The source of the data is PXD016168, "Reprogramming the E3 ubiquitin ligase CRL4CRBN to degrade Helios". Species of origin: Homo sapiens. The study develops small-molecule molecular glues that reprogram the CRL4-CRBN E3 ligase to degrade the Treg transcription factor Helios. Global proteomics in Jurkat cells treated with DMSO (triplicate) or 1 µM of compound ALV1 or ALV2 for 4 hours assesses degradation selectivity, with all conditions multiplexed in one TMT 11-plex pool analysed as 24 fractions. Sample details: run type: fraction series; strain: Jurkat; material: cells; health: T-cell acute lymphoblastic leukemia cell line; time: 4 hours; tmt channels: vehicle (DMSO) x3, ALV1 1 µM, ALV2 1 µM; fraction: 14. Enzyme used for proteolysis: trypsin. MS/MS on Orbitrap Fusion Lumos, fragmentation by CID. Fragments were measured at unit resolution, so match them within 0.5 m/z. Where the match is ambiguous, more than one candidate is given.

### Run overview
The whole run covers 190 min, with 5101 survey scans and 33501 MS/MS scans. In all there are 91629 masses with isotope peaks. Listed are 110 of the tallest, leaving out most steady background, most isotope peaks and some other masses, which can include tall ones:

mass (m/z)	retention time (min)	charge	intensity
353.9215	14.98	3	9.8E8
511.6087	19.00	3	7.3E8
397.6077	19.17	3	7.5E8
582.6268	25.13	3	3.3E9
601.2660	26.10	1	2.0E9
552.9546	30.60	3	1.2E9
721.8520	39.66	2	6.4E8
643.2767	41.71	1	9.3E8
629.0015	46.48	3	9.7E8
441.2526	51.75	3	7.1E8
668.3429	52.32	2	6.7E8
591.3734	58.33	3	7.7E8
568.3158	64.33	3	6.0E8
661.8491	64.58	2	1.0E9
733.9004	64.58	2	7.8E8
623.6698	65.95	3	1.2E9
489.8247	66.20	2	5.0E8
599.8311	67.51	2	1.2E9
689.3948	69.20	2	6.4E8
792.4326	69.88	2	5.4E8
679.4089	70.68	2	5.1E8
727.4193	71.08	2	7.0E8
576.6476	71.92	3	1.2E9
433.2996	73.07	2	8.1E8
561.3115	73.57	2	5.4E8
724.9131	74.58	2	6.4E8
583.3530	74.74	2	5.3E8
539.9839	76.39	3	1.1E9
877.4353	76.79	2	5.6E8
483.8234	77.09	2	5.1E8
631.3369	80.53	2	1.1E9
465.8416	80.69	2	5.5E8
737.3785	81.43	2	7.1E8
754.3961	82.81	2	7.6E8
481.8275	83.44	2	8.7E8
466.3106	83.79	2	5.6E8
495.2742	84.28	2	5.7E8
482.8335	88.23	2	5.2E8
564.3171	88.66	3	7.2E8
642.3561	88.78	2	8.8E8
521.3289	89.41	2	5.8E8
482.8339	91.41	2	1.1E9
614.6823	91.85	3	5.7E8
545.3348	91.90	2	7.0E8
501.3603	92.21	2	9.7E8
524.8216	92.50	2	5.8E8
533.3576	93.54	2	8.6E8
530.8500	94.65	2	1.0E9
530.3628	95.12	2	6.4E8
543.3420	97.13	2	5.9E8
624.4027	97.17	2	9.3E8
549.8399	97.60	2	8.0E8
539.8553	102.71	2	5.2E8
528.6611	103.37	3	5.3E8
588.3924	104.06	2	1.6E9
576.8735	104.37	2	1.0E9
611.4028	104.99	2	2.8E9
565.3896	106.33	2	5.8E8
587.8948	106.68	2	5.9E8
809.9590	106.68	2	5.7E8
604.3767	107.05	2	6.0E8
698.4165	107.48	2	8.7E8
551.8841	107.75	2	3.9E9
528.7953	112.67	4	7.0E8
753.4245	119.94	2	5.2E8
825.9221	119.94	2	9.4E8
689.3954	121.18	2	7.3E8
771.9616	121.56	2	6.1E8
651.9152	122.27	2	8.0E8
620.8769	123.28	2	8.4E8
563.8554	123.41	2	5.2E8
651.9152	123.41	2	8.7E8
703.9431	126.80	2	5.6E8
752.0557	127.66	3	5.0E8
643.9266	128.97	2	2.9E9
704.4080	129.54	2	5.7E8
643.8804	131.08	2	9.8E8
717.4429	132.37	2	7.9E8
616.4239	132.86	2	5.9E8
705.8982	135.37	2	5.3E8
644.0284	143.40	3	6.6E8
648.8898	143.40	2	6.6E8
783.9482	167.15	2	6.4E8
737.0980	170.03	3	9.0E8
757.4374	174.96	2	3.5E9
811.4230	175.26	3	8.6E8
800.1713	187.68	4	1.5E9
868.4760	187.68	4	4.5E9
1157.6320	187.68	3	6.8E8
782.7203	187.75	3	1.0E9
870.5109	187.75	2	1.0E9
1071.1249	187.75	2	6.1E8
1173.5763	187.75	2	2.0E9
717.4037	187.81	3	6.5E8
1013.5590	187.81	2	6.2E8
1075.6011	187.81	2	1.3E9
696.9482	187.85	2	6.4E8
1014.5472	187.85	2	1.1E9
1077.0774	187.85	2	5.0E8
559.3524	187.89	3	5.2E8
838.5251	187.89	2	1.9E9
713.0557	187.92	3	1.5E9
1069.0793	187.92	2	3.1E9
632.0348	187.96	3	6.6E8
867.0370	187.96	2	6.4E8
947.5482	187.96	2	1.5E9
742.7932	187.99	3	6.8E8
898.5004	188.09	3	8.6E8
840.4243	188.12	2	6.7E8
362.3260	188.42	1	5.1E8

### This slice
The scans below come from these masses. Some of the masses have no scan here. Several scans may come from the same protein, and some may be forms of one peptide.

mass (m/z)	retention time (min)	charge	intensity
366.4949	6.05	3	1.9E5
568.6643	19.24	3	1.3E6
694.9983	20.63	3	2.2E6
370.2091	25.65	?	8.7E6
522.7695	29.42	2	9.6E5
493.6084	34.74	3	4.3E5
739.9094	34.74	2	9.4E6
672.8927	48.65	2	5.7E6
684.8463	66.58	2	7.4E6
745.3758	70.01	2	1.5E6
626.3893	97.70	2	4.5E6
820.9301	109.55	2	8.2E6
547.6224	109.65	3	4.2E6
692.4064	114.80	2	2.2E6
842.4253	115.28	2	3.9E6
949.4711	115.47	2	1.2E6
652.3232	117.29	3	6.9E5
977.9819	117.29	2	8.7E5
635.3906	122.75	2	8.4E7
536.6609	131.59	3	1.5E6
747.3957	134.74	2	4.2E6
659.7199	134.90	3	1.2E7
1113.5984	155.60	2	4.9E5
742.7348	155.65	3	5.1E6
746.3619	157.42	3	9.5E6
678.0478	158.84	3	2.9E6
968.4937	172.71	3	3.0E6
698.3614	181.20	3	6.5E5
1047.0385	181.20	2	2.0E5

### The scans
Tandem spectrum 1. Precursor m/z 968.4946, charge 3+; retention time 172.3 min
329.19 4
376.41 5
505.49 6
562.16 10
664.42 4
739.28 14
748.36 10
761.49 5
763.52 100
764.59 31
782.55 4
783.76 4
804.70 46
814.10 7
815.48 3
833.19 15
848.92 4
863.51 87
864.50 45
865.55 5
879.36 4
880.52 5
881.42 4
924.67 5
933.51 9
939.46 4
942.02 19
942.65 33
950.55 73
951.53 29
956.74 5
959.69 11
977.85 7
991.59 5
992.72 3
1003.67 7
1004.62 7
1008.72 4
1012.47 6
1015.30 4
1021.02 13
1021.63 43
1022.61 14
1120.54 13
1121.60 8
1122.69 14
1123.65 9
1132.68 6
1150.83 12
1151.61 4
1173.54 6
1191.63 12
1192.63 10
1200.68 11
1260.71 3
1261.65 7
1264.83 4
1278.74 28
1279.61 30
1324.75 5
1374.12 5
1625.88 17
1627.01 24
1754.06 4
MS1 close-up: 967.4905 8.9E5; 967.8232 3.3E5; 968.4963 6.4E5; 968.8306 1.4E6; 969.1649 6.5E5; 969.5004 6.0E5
Explained peaks:
376.41	y(1)
505.49	y(2)
562.16	b(8)^2+
664.42	b(4)
763.52	b(5)
764.59	b(5) 13C
804.70	b(13)-H2O^2+
863.51	y(5)
864.50	y(5) 13C
942.02	b(15)^2+
950.55	y(6)
951.53	y(6) 13C
959.69	b(7)
977.85	b(16)^2+
1003.67	y(7)-H2O
1021.02	b(17)^2+
1021.63	y(7)
1120.54	y(18)^2+
1122.69	b(8)
1123.65	b(8) 13C
1132.68	y(8)-H2O
1150.83	y(8)
1260.71	y(9)-H2O
1261.65	y(9)-NH3
1264.83	b(21)^2+
1278.74	y(9)
1324.75	b(10)
1625.88	b(13)
1754.06	b(14)
Peptide call: (+229.16)-TDAFVPVYSDSTIQEASPNFEK(+229.16)
Posterior probability: 99%

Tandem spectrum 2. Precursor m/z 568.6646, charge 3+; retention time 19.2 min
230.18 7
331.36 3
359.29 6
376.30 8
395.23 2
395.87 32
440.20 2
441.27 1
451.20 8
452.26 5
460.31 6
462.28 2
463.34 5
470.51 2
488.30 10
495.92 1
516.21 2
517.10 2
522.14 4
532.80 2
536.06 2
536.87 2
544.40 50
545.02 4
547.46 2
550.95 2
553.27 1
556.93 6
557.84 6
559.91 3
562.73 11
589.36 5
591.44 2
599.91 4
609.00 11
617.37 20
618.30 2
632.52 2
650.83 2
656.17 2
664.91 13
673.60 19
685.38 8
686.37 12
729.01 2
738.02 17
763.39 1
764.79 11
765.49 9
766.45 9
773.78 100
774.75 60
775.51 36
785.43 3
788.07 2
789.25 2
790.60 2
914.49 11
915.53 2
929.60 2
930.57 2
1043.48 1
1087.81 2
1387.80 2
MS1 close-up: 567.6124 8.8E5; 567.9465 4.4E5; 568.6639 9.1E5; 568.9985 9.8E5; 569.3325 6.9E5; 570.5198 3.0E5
Explained peaks:
331.36	a(1)
359.29	b(1)
376.30	y(1)
395.87	y(3)^2+
451.20	y(4)-H2O^2+
488.30	b(2)
544.40	y(6)^2+
562.73	prec-H2O^3+
589.36	a(3)
599.91	y(7)-H2O^2+
609.00	y(7)^2+
617.37	b(3)
618.30	b(3) 13C
673.60	y(8)^2+
686.37	a(4)
785.43	b(5)
790.60	y(3)
914.49	b(6)
915.53	b(6) 13C
1087.81	y(6)
Peptide call: (+229.16)-EEEPAEGK(+229.16)K(+229.16)
Posterior probability: 99%

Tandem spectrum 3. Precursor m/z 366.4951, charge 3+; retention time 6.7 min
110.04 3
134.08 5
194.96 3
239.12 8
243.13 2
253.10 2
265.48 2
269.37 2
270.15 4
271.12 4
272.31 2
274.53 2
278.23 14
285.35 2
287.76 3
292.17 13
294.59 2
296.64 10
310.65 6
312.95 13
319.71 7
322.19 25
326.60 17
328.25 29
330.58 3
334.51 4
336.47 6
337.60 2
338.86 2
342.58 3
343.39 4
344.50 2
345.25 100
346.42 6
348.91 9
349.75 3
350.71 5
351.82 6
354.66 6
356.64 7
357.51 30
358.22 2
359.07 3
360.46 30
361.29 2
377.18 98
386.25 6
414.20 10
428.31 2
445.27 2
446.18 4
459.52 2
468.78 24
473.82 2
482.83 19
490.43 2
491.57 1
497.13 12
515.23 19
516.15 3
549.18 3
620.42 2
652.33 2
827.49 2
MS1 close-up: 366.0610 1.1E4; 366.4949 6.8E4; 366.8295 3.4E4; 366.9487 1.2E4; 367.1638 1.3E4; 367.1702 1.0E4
Explained peaks:
110.04	Imm-H
134.08	y(1)
253.10	y(2)-H2O
292.17	b(3)^2+
322.19	b(6)^3+
326.60	y(5)^2+
345.25	b(1)
360.46	prec-H2O^3+
377.18	y(6)^2+
386.25	y(3)
414.20	b(5)^2+
446.18	b(2)
482.83	b(6)^2+
497.13	y(4)-H2O
515.23	y(4)
516.15	y(4) 13C
652.33	y(5)
827.49	b(5)
Peptide call: (+229.16)-DTHEDHD
Posterior probability: 99%

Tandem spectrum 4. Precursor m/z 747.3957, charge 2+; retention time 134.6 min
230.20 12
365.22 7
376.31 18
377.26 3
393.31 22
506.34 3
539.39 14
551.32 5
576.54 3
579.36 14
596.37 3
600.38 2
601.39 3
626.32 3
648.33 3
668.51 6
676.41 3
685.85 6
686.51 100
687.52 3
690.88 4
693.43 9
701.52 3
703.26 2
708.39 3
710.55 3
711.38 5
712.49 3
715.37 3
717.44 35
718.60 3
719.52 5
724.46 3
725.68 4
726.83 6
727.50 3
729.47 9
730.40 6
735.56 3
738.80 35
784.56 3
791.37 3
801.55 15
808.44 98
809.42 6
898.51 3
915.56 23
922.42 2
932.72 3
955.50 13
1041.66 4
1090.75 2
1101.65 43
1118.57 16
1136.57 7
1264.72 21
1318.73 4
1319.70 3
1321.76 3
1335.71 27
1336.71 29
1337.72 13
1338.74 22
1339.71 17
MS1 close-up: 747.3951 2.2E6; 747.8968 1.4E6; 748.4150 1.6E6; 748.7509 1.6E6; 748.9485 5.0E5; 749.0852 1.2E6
Explained peaks:
365.22	a(1)
376.31	y(1)
377.26	y(1) 13C
393.31	b(1)
539.39	y(2)
579.36	b(2)
668.51	y(3)-H2O
676.41	b(3)-NH3
686.51	y(3)
687.52	y(3) 13C
693.43	b(3)
738.80	prec-H2O^2+
784.56	y(4)-NH3
791.37	b(4)-NH3
801.55	y(4)
808.44	b(4)
809.42	b(4) 13C
898.51	y(5)-NH3
915.56	y(5)
955.50	b(5)
1101.65	y(6)
1118.57	b(6)
Peptide call: (+229.16)-YWNDFYK(+229.16)
Posterior probability: 99%

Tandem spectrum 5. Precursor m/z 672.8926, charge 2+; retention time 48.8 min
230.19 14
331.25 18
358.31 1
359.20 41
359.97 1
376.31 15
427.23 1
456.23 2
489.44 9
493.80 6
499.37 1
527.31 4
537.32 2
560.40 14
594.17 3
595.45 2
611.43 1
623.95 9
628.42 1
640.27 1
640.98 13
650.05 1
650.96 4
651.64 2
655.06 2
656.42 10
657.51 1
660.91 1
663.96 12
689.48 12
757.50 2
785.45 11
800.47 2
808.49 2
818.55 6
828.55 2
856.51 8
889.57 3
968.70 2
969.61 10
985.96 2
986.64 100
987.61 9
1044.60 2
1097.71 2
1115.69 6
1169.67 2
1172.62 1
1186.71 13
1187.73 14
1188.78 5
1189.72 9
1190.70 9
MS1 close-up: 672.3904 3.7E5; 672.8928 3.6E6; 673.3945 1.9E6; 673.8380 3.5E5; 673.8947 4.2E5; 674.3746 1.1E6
Explained peaks:
331.25	a(1)
359.20	b(1)
376.31	y(1)
489.44	y(2)
493.80	y(7)^2+
527.31	b(3)
560.40	y(3)
656.42	b(4)
657.51	b(4) 13C
663.96	prec-H2O^2+
689.48	y(4)
785.45	b(5)
818.55	y(5)
856.51	b(6)
889.57	y(6)
968.70	y(7)-H2O
969.61	b(7)
986.64	y(7)
987.61	y(7) 13C
Peptide call: (+229.16)-EPAEEALK(+229.16)
Posterior probability: 99%

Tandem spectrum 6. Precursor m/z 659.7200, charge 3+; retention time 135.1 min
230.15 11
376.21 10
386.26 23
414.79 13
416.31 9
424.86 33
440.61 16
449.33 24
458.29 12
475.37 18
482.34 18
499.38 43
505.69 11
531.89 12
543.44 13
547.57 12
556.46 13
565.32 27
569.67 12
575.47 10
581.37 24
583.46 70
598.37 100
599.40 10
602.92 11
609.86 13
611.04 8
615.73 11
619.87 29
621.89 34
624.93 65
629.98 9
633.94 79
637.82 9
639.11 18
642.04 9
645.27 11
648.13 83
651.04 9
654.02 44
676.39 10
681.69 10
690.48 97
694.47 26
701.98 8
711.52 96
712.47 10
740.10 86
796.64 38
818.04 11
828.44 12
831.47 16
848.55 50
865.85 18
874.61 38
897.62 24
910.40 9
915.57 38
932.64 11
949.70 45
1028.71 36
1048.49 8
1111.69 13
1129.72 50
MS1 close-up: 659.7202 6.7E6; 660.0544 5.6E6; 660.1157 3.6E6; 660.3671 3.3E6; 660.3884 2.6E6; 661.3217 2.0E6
Explained peaks:
230.15	y(2)
386.26	y(3)
424.86	y(7)^2+
475.37	y(8)^2+
482.34	y(4)-NH3
499.38	y(4)
531.89	y(9)^2+
543.44	b(3)
556.46	b(9)-H2O^2+
565.32	b(9)^2+
575.47	y(10)^2+
581.37	y(5)-NH3
583.46	b(14)^3+
598.37	y(5)
599.40	y(5) 13C
624.93	b(10)-H2O^2+
633.94	b(10)^2+
654.02	prec-H2O^3+
681.69	b(11)-H2O^2+
690.48	b(11)^2+
694.47	y(6)-NH3
711.52	y(6)
712.47	y(6) 13C
740.10	b(12)^2+
796.64	b(13)^2+
818.04	y(15)^2+
828.44	b(6)
848.55	y(7)
874.61	b(14)^2+
897.62	b(7)-H2O
915.57	b(7)
932.64	y(8)-NH3
949.70	y(8)
1028.71	b(8)
1111.69	b(9)-H2O
1129.72	b(9)
Peptide call: (+229.16)-LSLNNGSITHLVIRPN
Posterior probability: 99%

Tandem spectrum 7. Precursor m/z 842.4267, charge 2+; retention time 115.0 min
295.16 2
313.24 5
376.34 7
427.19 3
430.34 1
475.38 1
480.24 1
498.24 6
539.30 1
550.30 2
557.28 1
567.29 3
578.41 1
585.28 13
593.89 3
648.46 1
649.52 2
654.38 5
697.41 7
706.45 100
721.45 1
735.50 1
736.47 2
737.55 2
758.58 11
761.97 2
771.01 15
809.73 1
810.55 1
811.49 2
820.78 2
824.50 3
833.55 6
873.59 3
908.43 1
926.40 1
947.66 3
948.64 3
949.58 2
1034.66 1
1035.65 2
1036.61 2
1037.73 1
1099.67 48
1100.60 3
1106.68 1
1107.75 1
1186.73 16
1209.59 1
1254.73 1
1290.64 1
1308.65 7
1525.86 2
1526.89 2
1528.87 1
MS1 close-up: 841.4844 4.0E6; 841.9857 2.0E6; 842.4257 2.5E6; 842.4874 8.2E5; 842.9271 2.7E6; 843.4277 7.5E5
Explained peaks:
376.34	y(1)
427.19	b(4)
475.38	y(2)
498.24	b(5)
567.29	b(6)-H2O
585.28	b(6)
593.89	y(8)^2+
654.38	a(7)
697.41	y(11)-H2O^2+
706.45	y(11)^2+
758.58	y(4)
771.01	y(12)^2+
833.55	prec-H2O^2+
873.59	y(5)
926.40	b(9)
1099.67	y(7)
1100.60	y(7) 13C
1186.73	y(8)
1209.59	b(11)
1308.65	b(12)
Peptide call: (+42.01)-TEPGASPEDPWVK(+229.16)
Posterior probability: 99%

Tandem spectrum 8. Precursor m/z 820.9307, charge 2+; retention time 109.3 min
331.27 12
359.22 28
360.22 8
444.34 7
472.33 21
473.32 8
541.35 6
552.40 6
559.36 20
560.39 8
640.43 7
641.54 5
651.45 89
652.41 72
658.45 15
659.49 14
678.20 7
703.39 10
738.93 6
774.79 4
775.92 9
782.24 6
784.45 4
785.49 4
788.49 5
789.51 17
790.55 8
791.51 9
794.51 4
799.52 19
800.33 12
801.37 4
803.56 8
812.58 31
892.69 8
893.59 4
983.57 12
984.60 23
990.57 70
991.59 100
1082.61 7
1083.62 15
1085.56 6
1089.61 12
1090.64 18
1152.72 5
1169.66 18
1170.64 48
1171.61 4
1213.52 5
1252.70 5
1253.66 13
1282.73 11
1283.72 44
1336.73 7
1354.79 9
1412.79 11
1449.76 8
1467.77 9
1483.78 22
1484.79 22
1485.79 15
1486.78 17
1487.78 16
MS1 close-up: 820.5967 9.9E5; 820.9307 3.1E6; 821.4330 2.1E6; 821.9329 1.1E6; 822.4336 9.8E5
Explained peaks:
331.27	a(1)
359.22	b(1)
360.22	b(1) 13C
444.34	a(2)
472.33	b(2)
473.32	b(2) 13C
541.35	b(3)-H2O
552.40	y(4)
559.36	b(3)
560.39	b(3) 13C
640.43	b(4)-H2O
651.45	y(5)
658.45	b(4)
983.57	y(8)
990.57	b(7)
1082.61	y(9)
1089.61	b(8)
1152.72	y(10)-NH3
1169.66	y(10)
1252.70	b(9)
1282.73	y(11)
1336.73	b(10)-NH3
1449.76	b(11)-NH3
Peptide call: (+229.16)-EISVC(+57.02)GDVYTLR
Posterior probability: 99%

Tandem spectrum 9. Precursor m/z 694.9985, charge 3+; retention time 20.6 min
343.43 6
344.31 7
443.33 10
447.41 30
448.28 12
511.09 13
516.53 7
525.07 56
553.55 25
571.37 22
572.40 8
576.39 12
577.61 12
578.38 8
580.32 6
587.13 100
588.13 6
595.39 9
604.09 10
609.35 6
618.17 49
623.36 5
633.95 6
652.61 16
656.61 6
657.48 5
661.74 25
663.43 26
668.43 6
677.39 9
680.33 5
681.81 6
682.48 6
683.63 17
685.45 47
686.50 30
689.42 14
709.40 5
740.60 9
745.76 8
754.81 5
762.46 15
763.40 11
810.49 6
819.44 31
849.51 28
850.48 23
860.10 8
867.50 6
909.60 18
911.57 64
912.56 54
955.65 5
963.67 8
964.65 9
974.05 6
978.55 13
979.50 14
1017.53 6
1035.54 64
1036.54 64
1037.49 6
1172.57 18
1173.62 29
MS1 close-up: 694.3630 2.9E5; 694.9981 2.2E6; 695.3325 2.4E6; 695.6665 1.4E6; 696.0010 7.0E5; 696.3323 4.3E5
Explained peaks:
344.31	b(1)
443.33	b(2)
447.41	y(4)
448.28	y(4) 13C
525.07	b(7)^2+
553.55	b(8)^2+
571.37	b(3)
572.40	b(3) 13C
576.39	y(5)
587.13	y(10)^2+
618.17	b(9)^2+
652.61	b(10)-H2O^2+
661.74	b(10)^2+
668.43	b(4)-NH3
685.45	b(4)
689.42	prec-H2O^3+
762.46	y(6)
849.51	y(7)
911.57	b(6)
978.55	y(8)
1017.53	y(9)-H2O
1035.54	y(9)
1172.57	y(10)
Peptide call: (+229.16)-NVQNPEHGESWESQGR
Posterior probability: 99%

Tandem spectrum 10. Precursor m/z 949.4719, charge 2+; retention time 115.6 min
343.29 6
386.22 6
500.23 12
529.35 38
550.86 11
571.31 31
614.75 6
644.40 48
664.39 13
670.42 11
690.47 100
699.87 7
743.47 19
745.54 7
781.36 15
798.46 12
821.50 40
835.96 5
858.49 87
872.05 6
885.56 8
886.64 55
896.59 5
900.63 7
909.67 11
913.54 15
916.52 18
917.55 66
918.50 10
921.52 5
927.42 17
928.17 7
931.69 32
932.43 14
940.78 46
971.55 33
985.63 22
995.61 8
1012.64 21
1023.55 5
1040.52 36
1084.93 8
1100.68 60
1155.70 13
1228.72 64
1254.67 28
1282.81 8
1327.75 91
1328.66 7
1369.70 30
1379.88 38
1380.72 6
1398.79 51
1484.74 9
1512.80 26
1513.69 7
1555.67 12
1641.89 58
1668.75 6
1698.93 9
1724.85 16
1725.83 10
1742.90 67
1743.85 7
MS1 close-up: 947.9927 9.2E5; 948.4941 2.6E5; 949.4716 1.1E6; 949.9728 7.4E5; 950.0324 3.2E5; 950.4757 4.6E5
Explained peaks:
343.29	b(1)
386.22	y(3)
500.23	y(4)
529.35	b(3)
571.31	y(5)
644.40	b(4)
670.42	y(6)
743.47	b(5)
781.36	y(7)-NH3
798.46	y(7)
858.49	b(6)
927.42	y(8)
940.78	prec-H2O^2+
971.55	b(7)
1023.55	y(9)-NH3
1040.52	y(9)
1100.68	b(8)
1155.70	y(10)
1228.72	b(9)
1254.67	y(11)
1327.75	b(10)
1328.66	b(10) 13C
1369.70	y(12)
1398.79	b(11)
1484.74	y(13)
1512.80	b(12)
1513.69	b(12) 13C
1555.67	y(14)
1641.89	b(13)
1724.85	b(14)-H2O
1725.83	b(14)-H2O 13C
1742.90	b(14)
1743.85	b(14) 13C
Peptide call: (+229.16)-LADDVDLEQVANETH
Posterior probability: 99%

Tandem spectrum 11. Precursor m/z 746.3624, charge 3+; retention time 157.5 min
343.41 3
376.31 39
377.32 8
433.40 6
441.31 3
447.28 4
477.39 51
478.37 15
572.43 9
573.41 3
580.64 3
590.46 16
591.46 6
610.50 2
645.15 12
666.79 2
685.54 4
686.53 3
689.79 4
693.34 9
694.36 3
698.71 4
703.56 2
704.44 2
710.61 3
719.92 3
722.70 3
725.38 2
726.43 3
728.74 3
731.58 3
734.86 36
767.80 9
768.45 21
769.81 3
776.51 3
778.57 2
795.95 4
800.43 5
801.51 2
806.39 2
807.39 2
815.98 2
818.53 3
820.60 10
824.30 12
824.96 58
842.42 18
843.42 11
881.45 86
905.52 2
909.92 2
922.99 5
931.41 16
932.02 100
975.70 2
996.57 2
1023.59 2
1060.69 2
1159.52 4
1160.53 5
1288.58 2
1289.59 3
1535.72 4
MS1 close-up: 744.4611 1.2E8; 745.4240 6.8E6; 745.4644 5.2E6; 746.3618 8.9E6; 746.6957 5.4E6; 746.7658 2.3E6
Explained peaks:
376.31	y(1)
377.32	y(1) 13C
477.39	y(2)
478.37	y(2) 13C
572.43	y(3)-H2O
590.46	y(3)
591.46	y(3) 13C
645.15	b(8)^2+
685.54	y(4)-H2O
698.71	y(10)^2+
703.56	y(4)
710.61	b(9)^2+
767.80	b(10)^2+
818.53	y(5)
824.30	b(11)^2+ or b(4)-H2O
842.42	b(4)
843.42	b(4) 13C
931.41	b(13)^2+
996.57	b(6)
1159.52	b(7)
1288.58	b(8)
Peptide call: (+229.16)-C(+57.02)EC(+57.02)YPGYEMDLLTK(+229.16)
Posterior probability: 99%

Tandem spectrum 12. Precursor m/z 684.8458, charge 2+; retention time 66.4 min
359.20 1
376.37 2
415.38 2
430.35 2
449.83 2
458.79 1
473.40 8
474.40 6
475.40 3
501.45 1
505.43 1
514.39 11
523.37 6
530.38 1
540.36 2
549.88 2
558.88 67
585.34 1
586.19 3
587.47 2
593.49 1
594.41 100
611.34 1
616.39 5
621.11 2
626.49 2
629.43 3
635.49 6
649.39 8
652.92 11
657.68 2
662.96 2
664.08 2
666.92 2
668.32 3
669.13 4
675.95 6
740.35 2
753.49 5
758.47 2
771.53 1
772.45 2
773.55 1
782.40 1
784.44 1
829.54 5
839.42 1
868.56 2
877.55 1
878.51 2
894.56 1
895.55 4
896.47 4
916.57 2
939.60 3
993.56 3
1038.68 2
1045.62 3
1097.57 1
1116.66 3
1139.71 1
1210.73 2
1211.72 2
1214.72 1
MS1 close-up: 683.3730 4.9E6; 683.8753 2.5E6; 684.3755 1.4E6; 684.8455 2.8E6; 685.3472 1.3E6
Explained peaks:
629.43	b(4)
675.95	prec-H2O^2+
758.47	b(5)
829.54	b(6)
1045.62	b(8)
1116.66	b(9)
Peptide call: (+229.16)-NSVVEASEAAY
Posterior probability: 90%

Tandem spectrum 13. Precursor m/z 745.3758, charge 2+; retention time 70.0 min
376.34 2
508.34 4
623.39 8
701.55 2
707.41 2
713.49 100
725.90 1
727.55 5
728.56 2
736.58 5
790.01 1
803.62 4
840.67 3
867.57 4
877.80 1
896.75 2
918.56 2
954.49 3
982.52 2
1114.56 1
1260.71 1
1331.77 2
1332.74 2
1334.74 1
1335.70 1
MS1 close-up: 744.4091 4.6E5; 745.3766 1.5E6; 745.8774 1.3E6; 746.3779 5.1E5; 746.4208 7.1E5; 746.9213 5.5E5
Explained peaks:
376.34	y(1)
508.34	b(2)
623.39	b(3)
867.57	y(6)
982.52	y(7)
1114.56	b(8)
Peptide call: (+229.16)-YDDMAAAM(+15.99)K(+229.16)
Posterior probability: 65%
Also possible: (+229.16)-YDDMASAMK(+229.16) (prob. 20%)

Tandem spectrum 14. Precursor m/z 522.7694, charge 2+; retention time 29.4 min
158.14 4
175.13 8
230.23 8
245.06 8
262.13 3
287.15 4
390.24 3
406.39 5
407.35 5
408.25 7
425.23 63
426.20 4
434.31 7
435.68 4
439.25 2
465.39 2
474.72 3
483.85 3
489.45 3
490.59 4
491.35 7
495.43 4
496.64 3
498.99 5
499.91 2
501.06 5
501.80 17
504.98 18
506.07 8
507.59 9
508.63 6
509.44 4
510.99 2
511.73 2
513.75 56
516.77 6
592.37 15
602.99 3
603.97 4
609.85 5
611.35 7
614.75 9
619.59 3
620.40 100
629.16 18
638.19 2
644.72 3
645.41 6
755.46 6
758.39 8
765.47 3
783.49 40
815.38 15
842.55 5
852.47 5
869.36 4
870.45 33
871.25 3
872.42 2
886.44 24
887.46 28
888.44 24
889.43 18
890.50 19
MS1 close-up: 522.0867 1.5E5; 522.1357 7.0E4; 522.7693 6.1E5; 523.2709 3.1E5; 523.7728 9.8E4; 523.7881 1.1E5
Explained peaks:
158.14	y(1)-NH3
175.13	y(1)
262.13	y(2)
287.15	b(1)
406.39	a(2)
408.25	y(3)-NH3
425.23	y(3)
426.20	y(3) 13C
434.31	b(2)
491.35	b(3)
513.75	prec-H2O^2+
592.37	a(4)
611.35	y(5)
620.40	b(4)
755.46	a(5)
758.39	y(6)
765.47	b(5)-H2O
783.49	b(5)
852.47	b(6)-H2O
870.45	b(6)
871.25	b(6) 13C
Peptide call: (+229.16)-GFGEYSR
Posterior probability: 99%

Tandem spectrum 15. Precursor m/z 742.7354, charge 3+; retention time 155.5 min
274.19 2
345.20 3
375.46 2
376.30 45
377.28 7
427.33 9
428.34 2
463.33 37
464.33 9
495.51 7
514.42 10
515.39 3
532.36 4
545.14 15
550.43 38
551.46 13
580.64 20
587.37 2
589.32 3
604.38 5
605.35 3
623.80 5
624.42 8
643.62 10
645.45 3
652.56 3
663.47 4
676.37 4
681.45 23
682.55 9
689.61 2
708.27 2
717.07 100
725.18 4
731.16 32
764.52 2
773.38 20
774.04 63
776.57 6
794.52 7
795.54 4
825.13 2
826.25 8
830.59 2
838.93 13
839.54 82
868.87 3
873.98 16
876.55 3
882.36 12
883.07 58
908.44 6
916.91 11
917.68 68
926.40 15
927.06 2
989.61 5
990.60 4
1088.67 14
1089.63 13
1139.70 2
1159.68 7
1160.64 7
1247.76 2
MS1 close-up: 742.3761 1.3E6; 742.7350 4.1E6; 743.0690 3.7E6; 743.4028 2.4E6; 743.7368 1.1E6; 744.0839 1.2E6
Explained peaks:
376.30	y(1)
377.28	y(1) 13C
463.33	y(2)
464.33	y(2) 13C
532.36	y(3)-H2O
545.14	b(8)^2+
550.43	y(3)
551.46	y(3) 13C
580.64	b(9)^2+
604.38	b(3)
623.80	b(10)^2+
643.62	b(11)-H2O^2+
652.56	b(11)^2+
681.45	y(4)
682.55	y(4) 13C
717.07	b(12)^2+
764.52	b(13)-H2O^2+
773.38	b(13)^2+
776.57	y(5)-H2O
794.52	y(5)
795.54	y(5) 13C
838.93	b(14)^2+
876.55	b(6)
882.36	b(15)^2+
926.40	b(16)^2+
989.61	b(7)
990.60	b(7) 13C
1088.67	b(8)
1159.68	b(9)
Peptide call: (+229.16)-C(+57.02)TLSANLVASGELMSSK(+229.16)
Posterior probability: 99%

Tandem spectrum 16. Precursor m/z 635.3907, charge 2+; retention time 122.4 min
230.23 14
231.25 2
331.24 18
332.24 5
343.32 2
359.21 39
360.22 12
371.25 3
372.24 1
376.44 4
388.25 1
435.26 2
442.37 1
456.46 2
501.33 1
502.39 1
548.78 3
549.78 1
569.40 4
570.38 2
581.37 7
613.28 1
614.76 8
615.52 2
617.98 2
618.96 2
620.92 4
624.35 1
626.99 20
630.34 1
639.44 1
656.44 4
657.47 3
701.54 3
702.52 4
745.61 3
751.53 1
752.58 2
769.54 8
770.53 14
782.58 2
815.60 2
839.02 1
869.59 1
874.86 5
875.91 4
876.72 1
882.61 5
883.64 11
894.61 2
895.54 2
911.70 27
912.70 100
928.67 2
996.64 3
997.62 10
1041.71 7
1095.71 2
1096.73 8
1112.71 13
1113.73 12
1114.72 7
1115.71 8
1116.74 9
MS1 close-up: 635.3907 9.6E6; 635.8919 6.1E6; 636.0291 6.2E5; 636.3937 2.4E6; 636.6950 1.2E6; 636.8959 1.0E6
Explained peaks:
331.24	a(1)
359.21	b(1)
360.22	b(1) 13C
371.25	y(3)-NH3
388.25	y(3)
569.40	b(3)
656.44	b(4)
701.54	y(6)
769.54	b(5)
882.61	b(6)
911.70	y(8)
996.64	b(7)
1095.71	b(8)
Peptide call: (+229.16)-EPLSLINVR
Posterior probability: 99%

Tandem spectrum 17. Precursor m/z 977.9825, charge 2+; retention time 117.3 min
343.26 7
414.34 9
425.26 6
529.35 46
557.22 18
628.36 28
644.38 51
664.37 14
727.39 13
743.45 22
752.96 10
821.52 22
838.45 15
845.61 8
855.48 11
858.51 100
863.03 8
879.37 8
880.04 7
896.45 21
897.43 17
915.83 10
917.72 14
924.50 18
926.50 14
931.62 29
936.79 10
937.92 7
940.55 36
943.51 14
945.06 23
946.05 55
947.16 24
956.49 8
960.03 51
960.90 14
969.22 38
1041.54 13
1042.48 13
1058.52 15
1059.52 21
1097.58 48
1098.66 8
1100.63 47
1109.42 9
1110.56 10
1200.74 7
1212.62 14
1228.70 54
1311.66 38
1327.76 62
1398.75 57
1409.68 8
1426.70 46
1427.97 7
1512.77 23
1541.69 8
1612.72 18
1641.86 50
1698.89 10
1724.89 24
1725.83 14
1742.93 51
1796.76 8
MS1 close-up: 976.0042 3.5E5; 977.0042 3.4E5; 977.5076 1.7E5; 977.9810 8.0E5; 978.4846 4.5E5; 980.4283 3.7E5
Relative to scan 10, this peptide measures about 57.02 Da heavier. The peaks in common include scan 10's b(6), b(8), b(9), b(10), b(11), b(12), b(13) and b(14). Moved by the same mass: scan 10's y(4) to 557.22 (y(5) here), y(5) to 628.36 (y(6) here), y(6) to 727.39 (y(7) here), y(7) to 855.48 (y(8) here), y(9) to 1097.58 (y(10) here).
Explained peaks:
343.26	b(1)
414.34	b(2)
425.26	y(4)-H2O
529.35	b(3)
557.22	y(5)
628.36	y(6)
644.38	b(4)
727.39	y(7)
743.45	b(5)
838.45	y(8)-NH3
855.48	y(8)
858.51	b(6)
940.55	b(15)^2+
943.51	a(7)
969.22	prec-H2O^2+
1097.58	y(10)
1098.66	y(10) 13C
1100.63	b(8)
1200.74	a(9)
1212.62	y(11)
1228.70	b(9)
1311.66	y(12)
1327.76	b(10)
1398.75	b(11)
1409.68	y(13)-NH3
1426.70	y(13)
1512.77	b(12)
1541.69	y(14)
1612.72	y(15)
1641.86	b(13)
1724.89	b(14)-H2O
1725.83	b(14)-H2O 13C
1742.93	b(14)
Peptide call: (+229.16)-LADDVDLEQVANETHG
Posterior probability: 99%

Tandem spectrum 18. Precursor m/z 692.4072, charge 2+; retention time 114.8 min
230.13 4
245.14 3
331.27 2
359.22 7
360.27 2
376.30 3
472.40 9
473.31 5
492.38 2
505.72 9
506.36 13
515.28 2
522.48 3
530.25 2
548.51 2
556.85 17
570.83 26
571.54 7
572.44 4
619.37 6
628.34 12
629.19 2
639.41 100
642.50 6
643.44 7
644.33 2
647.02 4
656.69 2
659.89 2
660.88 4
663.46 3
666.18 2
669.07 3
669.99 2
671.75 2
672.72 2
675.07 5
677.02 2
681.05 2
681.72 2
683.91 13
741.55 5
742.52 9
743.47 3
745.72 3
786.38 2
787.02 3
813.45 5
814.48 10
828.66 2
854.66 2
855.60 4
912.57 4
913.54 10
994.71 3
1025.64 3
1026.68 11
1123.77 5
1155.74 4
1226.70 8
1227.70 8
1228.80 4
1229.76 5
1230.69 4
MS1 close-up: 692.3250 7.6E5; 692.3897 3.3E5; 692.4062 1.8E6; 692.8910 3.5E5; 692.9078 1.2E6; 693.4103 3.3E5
Explained peaks:
245.14	y(2)
331.27	a(1)
359.22	b(1)
360.27	b(1) 13C
472.40	b(2)
530.25	y(4)
571.54	b(3)
642.50	b(4)
643.44	y(5)
644.33	y(5) 13C
741.55	b(5)
742.52	y(6)
743.47	y(6) 13C
813.45	y(7)
854.66	b(6)
912.57	y(8)
1025.64	y(9)
Peptide call: (+229.16)-ELVAVLREPE
Posterior probability: 99%

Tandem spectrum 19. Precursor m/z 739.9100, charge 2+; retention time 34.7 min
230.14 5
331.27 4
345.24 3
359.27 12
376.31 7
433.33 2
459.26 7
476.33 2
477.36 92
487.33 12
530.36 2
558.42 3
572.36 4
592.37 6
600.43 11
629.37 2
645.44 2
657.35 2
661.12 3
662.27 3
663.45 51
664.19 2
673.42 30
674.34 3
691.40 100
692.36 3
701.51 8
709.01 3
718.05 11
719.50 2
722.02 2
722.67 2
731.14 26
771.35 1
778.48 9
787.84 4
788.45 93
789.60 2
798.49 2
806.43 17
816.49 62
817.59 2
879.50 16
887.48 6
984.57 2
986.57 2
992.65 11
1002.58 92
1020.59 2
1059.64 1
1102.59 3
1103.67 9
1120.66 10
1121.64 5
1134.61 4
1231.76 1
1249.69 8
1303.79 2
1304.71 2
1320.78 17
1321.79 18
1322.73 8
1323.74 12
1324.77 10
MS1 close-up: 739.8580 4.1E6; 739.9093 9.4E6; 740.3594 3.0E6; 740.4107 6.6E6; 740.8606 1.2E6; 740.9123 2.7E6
Explained peaks:
331.27	a(1)
359.27	b(1)
376.31	y(1)
477.36	y(2)
487.33	b(2)
572.36	a(3)
592.37	y(3)
600.43	b(3)
645.44	y(4)-H2O
663.45	y(4)
673.42	a(4)
701.51	b(4)
731.14	prec-H2O^2+
778.48	y(5)
788.45	a(5)
798.49	b(5)-H2O
816.49	b(5)
817.59	b(5) 13C
879.50	y(6)
887.48	b(6)
984.57	b(7)-H2O
992.65	y(7)
1002.58	b(7)
1102.59	y(8)-H2O
1103.67	b(8) or y(8)-NH3
1120.66	y(8)
1121.64	y(8) 13C
Peptide call: (+229.16)-EQLTDADTK(+229.16)
Posterior probability: 99%

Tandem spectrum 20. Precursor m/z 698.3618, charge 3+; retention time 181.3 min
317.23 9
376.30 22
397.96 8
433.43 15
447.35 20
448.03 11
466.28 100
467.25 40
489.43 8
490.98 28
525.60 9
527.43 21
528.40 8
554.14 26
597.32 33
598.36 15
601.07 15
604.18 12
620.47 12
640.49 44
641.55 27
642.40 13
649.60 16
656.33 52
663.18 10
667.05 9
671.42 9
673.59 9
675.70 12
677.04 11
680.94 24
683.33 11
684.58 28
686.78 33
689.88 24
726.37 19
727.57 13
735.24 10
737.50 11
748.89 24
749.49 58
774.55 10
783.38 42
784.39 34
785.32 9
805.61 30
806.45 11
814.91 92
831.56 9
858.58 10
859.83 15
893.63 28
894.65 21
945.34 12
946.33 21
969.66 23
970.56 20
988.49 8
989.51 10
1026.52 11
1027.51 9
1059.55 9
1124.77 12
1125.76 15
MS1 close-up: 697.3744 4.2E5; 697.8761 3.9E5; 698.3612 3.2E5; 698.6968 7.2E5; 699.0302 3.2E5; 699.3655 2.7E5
Explained peaks:
317.23	b(1)
466.28	y(4)
467.25	y(4) 13C
527.43	b(3)
528.40	b(3) 13C
597.32	y(5)
598.36	y(5) 13C
601.07	y(11)^2+
640.49	b(4)
656.33	b(11)^2+
684.58	b(12)^2+
726.37	y(6)
748.89	b(13)^2+
783.38	y(7)
805.61	b(14)-H2O^2+
814.91	b(14)^2+
893.63	b(7)
1026.52	y(9)
1027.51	y(9) 13C
1124.77	b(10)
Peptide call: (+229.16)-SPLLGPVSSGWGEMPNVH
Posterior probability: 99%

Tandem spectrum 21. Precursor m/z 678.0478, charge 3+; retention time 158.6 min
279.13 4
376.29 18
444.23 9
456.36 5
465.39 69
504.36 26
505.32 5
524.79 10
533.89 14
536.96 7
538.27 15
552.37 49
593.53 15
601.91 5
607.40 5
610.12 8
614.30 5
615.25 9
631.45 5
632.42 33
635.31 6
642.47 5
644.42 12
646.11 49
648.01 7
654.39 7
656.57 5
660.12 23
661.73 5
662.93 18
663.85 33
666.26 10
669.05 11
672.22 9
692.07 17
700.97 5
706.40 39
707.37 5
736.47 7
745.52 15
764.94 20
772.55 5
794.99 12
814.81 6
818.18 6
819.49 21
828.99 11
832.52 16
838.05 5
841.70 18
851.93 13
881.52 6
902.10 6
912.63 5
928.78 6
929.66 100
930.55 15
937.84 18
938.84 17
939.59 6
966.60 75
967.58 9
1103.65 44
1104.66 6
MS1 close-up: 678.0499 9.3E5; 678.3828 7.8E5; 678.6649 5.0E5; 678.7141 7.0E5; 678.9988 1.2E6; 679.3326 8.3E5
Explained peaks:
376.29	y(1)
444.23	b(2)
456.36	y(6)-H2O^2+
465.39	y(6)^2+
504.36	y(2)
505.32	y(2) 13C
533.89	y(7)^2+
552.37	b(7)^2+
607.40	y(8)^2+
632.42	y(3)
644.42	b(9)^2+
663.85	y(9)^2+
672.22	prec-H2O^3+
692.07	b(10)-H2O^2+
700.97	b(10)^2+
706.40	b(4)
707.37	b(4) 13C
745.52	y(4)
764.94	b(11)^2+
794.99	y(11)^2+
819.49	b(5)
828.99	b(12)^2+
832.52	y(5)
929.66	y(6)
930.55	y(6) 13C
966.60	b(6)
967.58	b(6) 13C
1103.65	b(7)
1104.66	b(7) 13C
Peptide call: (+229.16)-VDFDIFHPSLQQK(+229.16)
Posterior probability: 99%

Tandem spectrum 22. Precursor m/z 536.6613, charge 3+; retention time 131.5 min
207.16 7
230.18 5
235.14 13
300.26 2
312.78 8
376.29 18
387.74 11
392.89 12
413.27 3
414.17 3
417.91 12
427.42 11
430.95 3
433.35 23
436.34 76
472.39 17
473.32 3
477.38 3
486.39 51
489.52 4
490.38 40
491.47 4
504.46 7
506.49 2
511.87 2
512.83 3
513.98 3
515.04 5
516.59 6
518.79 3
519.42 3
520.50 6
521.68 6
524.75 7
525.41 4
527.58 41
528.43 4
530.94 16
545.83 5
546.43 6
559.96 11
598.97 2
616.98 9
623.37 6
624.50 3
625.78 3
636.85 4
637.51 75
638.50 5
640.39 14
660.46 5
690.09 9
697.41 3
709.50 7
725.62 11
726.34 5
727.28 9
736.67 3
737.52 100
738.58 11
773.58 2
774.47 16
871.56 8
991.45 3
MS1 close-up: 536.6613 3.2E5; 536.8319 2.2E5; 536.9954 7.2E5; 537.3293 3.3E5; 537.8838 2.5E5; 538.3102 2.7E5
Explained peaks:
312.78	b(4)^2+
376.29	y(1)
387.74	y(4)^2+
417.91	b(6)^2+
436.34	y(5)^2+
472.39	y(2)-H2O
486.39	b(7)^2+
490.38	y(2)
491.47	y(2) 13C
527.58	b(3)
528.43	b(3) 13C
530.94	prec-H2O^3+
559.96	b(8)^2+
616.98	b(9)^2+
637.51	y(3)
638.50	y(3) 13C
737.52	b(5)
738.58	b(5) 13C
774.47	y(4)
871.56	y(5)
Peptide call: (+229.16)-PSLPLPHFNK(+229.16)
Posterior probability: 99%

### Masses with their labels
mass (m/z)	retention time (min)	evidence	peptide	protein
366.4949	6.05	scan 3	(+229.16)-DTHEDHD	RANBP1
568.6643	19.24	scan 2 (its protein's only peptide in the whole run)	(+229.16)-EEEPAEGK(+229.16)K(+229.16)	UBE2Q1 (rests on one peptide)
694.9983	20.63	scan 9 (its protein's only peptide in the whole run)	(+229.16)-NVQNPEHGESWESQGR	ZKSCAN4 (rests on one peptide)
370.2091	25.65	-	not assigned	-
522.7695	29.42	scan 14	(+229.16)-GFGEYSR	ABRAXAS1
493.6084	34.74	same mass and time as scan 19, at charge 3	(+229.16)-EQLTDADTK(+229.16)	BAZ1A
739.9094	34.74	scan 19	(+229.16)-EQLTDADTK(+229.16)	BAZ1A
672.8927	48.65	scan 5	(+229.16)-EPAEEALK(+229.16)	TNRC6C
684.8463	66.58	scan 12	(+229.16)-NSVVEASEAAY	YWHAH
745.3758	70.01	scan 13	(+229.16)-YDDMAAAM(+15.99)K(+229.16) (uncertain)	YWHAB (or a close relative), if the peptide is right
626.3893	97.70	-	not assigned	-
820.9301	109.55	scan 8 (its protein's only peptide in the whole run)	(+229.16)-EISVC(+57.02)GDVYTLR	PELI2 (rests on one peptide)
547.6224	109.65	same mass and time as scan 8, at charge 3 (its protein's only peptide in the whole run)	(+229.16)-EISVC(+57.02)GDVYTLR	PELI2 (rests on one peptide)
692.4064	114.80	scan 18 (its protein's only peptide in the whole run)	(+229.16)-ELVAVLREPE	PMF1 (rests on one peptide)
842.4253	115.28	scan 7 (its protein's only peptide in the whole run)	(+42.01)-TEPGASPEDPWVK(+229.16)	MLX (rests on one peptide)
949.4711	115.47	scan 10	(+229.16)-LADDVDLEQVANETH	VCP
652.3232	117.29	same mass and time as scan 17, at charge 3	(+229.16)-LADDVDLEQVANETHG	VCP
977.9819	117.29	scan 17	(+229.16)-LADDVDLEQVANETHG	VCP
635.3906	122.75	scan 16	(+229.16)-EPLSLINVR	PGAM5
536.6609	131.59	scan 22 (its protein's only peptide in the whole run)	(+229.16)-PSLPLPHFNK(+229.16)	WDR18 (rests on one peptide)
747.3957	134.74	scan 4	(+229.16)-YWNDFYK(+229.16)	METTL2A (or a close relative)
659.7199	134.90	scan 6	(+229.16)-LSLNNGSITHLVIRPN	PGAM5
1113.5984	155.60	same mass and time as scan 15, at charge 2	(+229.16)-C(+57.02)TLSANLVASGELMSSK(+229.16)	SNRNP200
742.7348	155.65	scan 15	(+229.16)-C(+57.02)TLSANLVASGELMSSK(+229.16)	SNRNP200
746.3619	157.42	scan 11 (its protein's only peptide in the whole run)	(+229.16)-C(+57.02)EC(+57.02)YPGYEMDLLTK(+229.16)	LRP8 (or a close relative) (rests on one peptide)
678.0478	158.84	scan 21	(+229.16)-VDFDIFHPSLQQK(+229.16)	NDUFAF6
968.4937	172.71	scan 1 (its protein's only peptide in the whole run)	(+229.16)-TDAFVPVYSDSTIQEASPNFEK(+229.16)	ANKRD12 (rests on one peptide)
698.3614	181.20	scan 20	(+229.16)-SPLLGPVSSGWGEMPNVH	TNRC6C
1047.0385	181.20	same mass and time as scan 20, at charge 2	(+229.16)-SPLLGPVSSGWGEMPNVH	TNRC6C

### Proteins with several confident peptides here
- Scans 5 and 20: 2 peptides of Trinucleotide repeat-containing gene 6C protein (TNRC6C, Q9HCJ0). These scans cover residues 1000-1017 and 1162-1169 of its 1936 residues.
- Scans 6 and 16: 2 peptides of Serine/threonine-protein phosphatase PGAM5, mitochondrial (PGAM5, Q96HS1). These scans cover residues 66-74 and 252-267 of its 289 residues.
- Scans 10 and 17: 2 peptides of Transitional endoplasmic reticulum ATPase (VCP, P55072). These scans cover residues 390-405 of its 806 residues.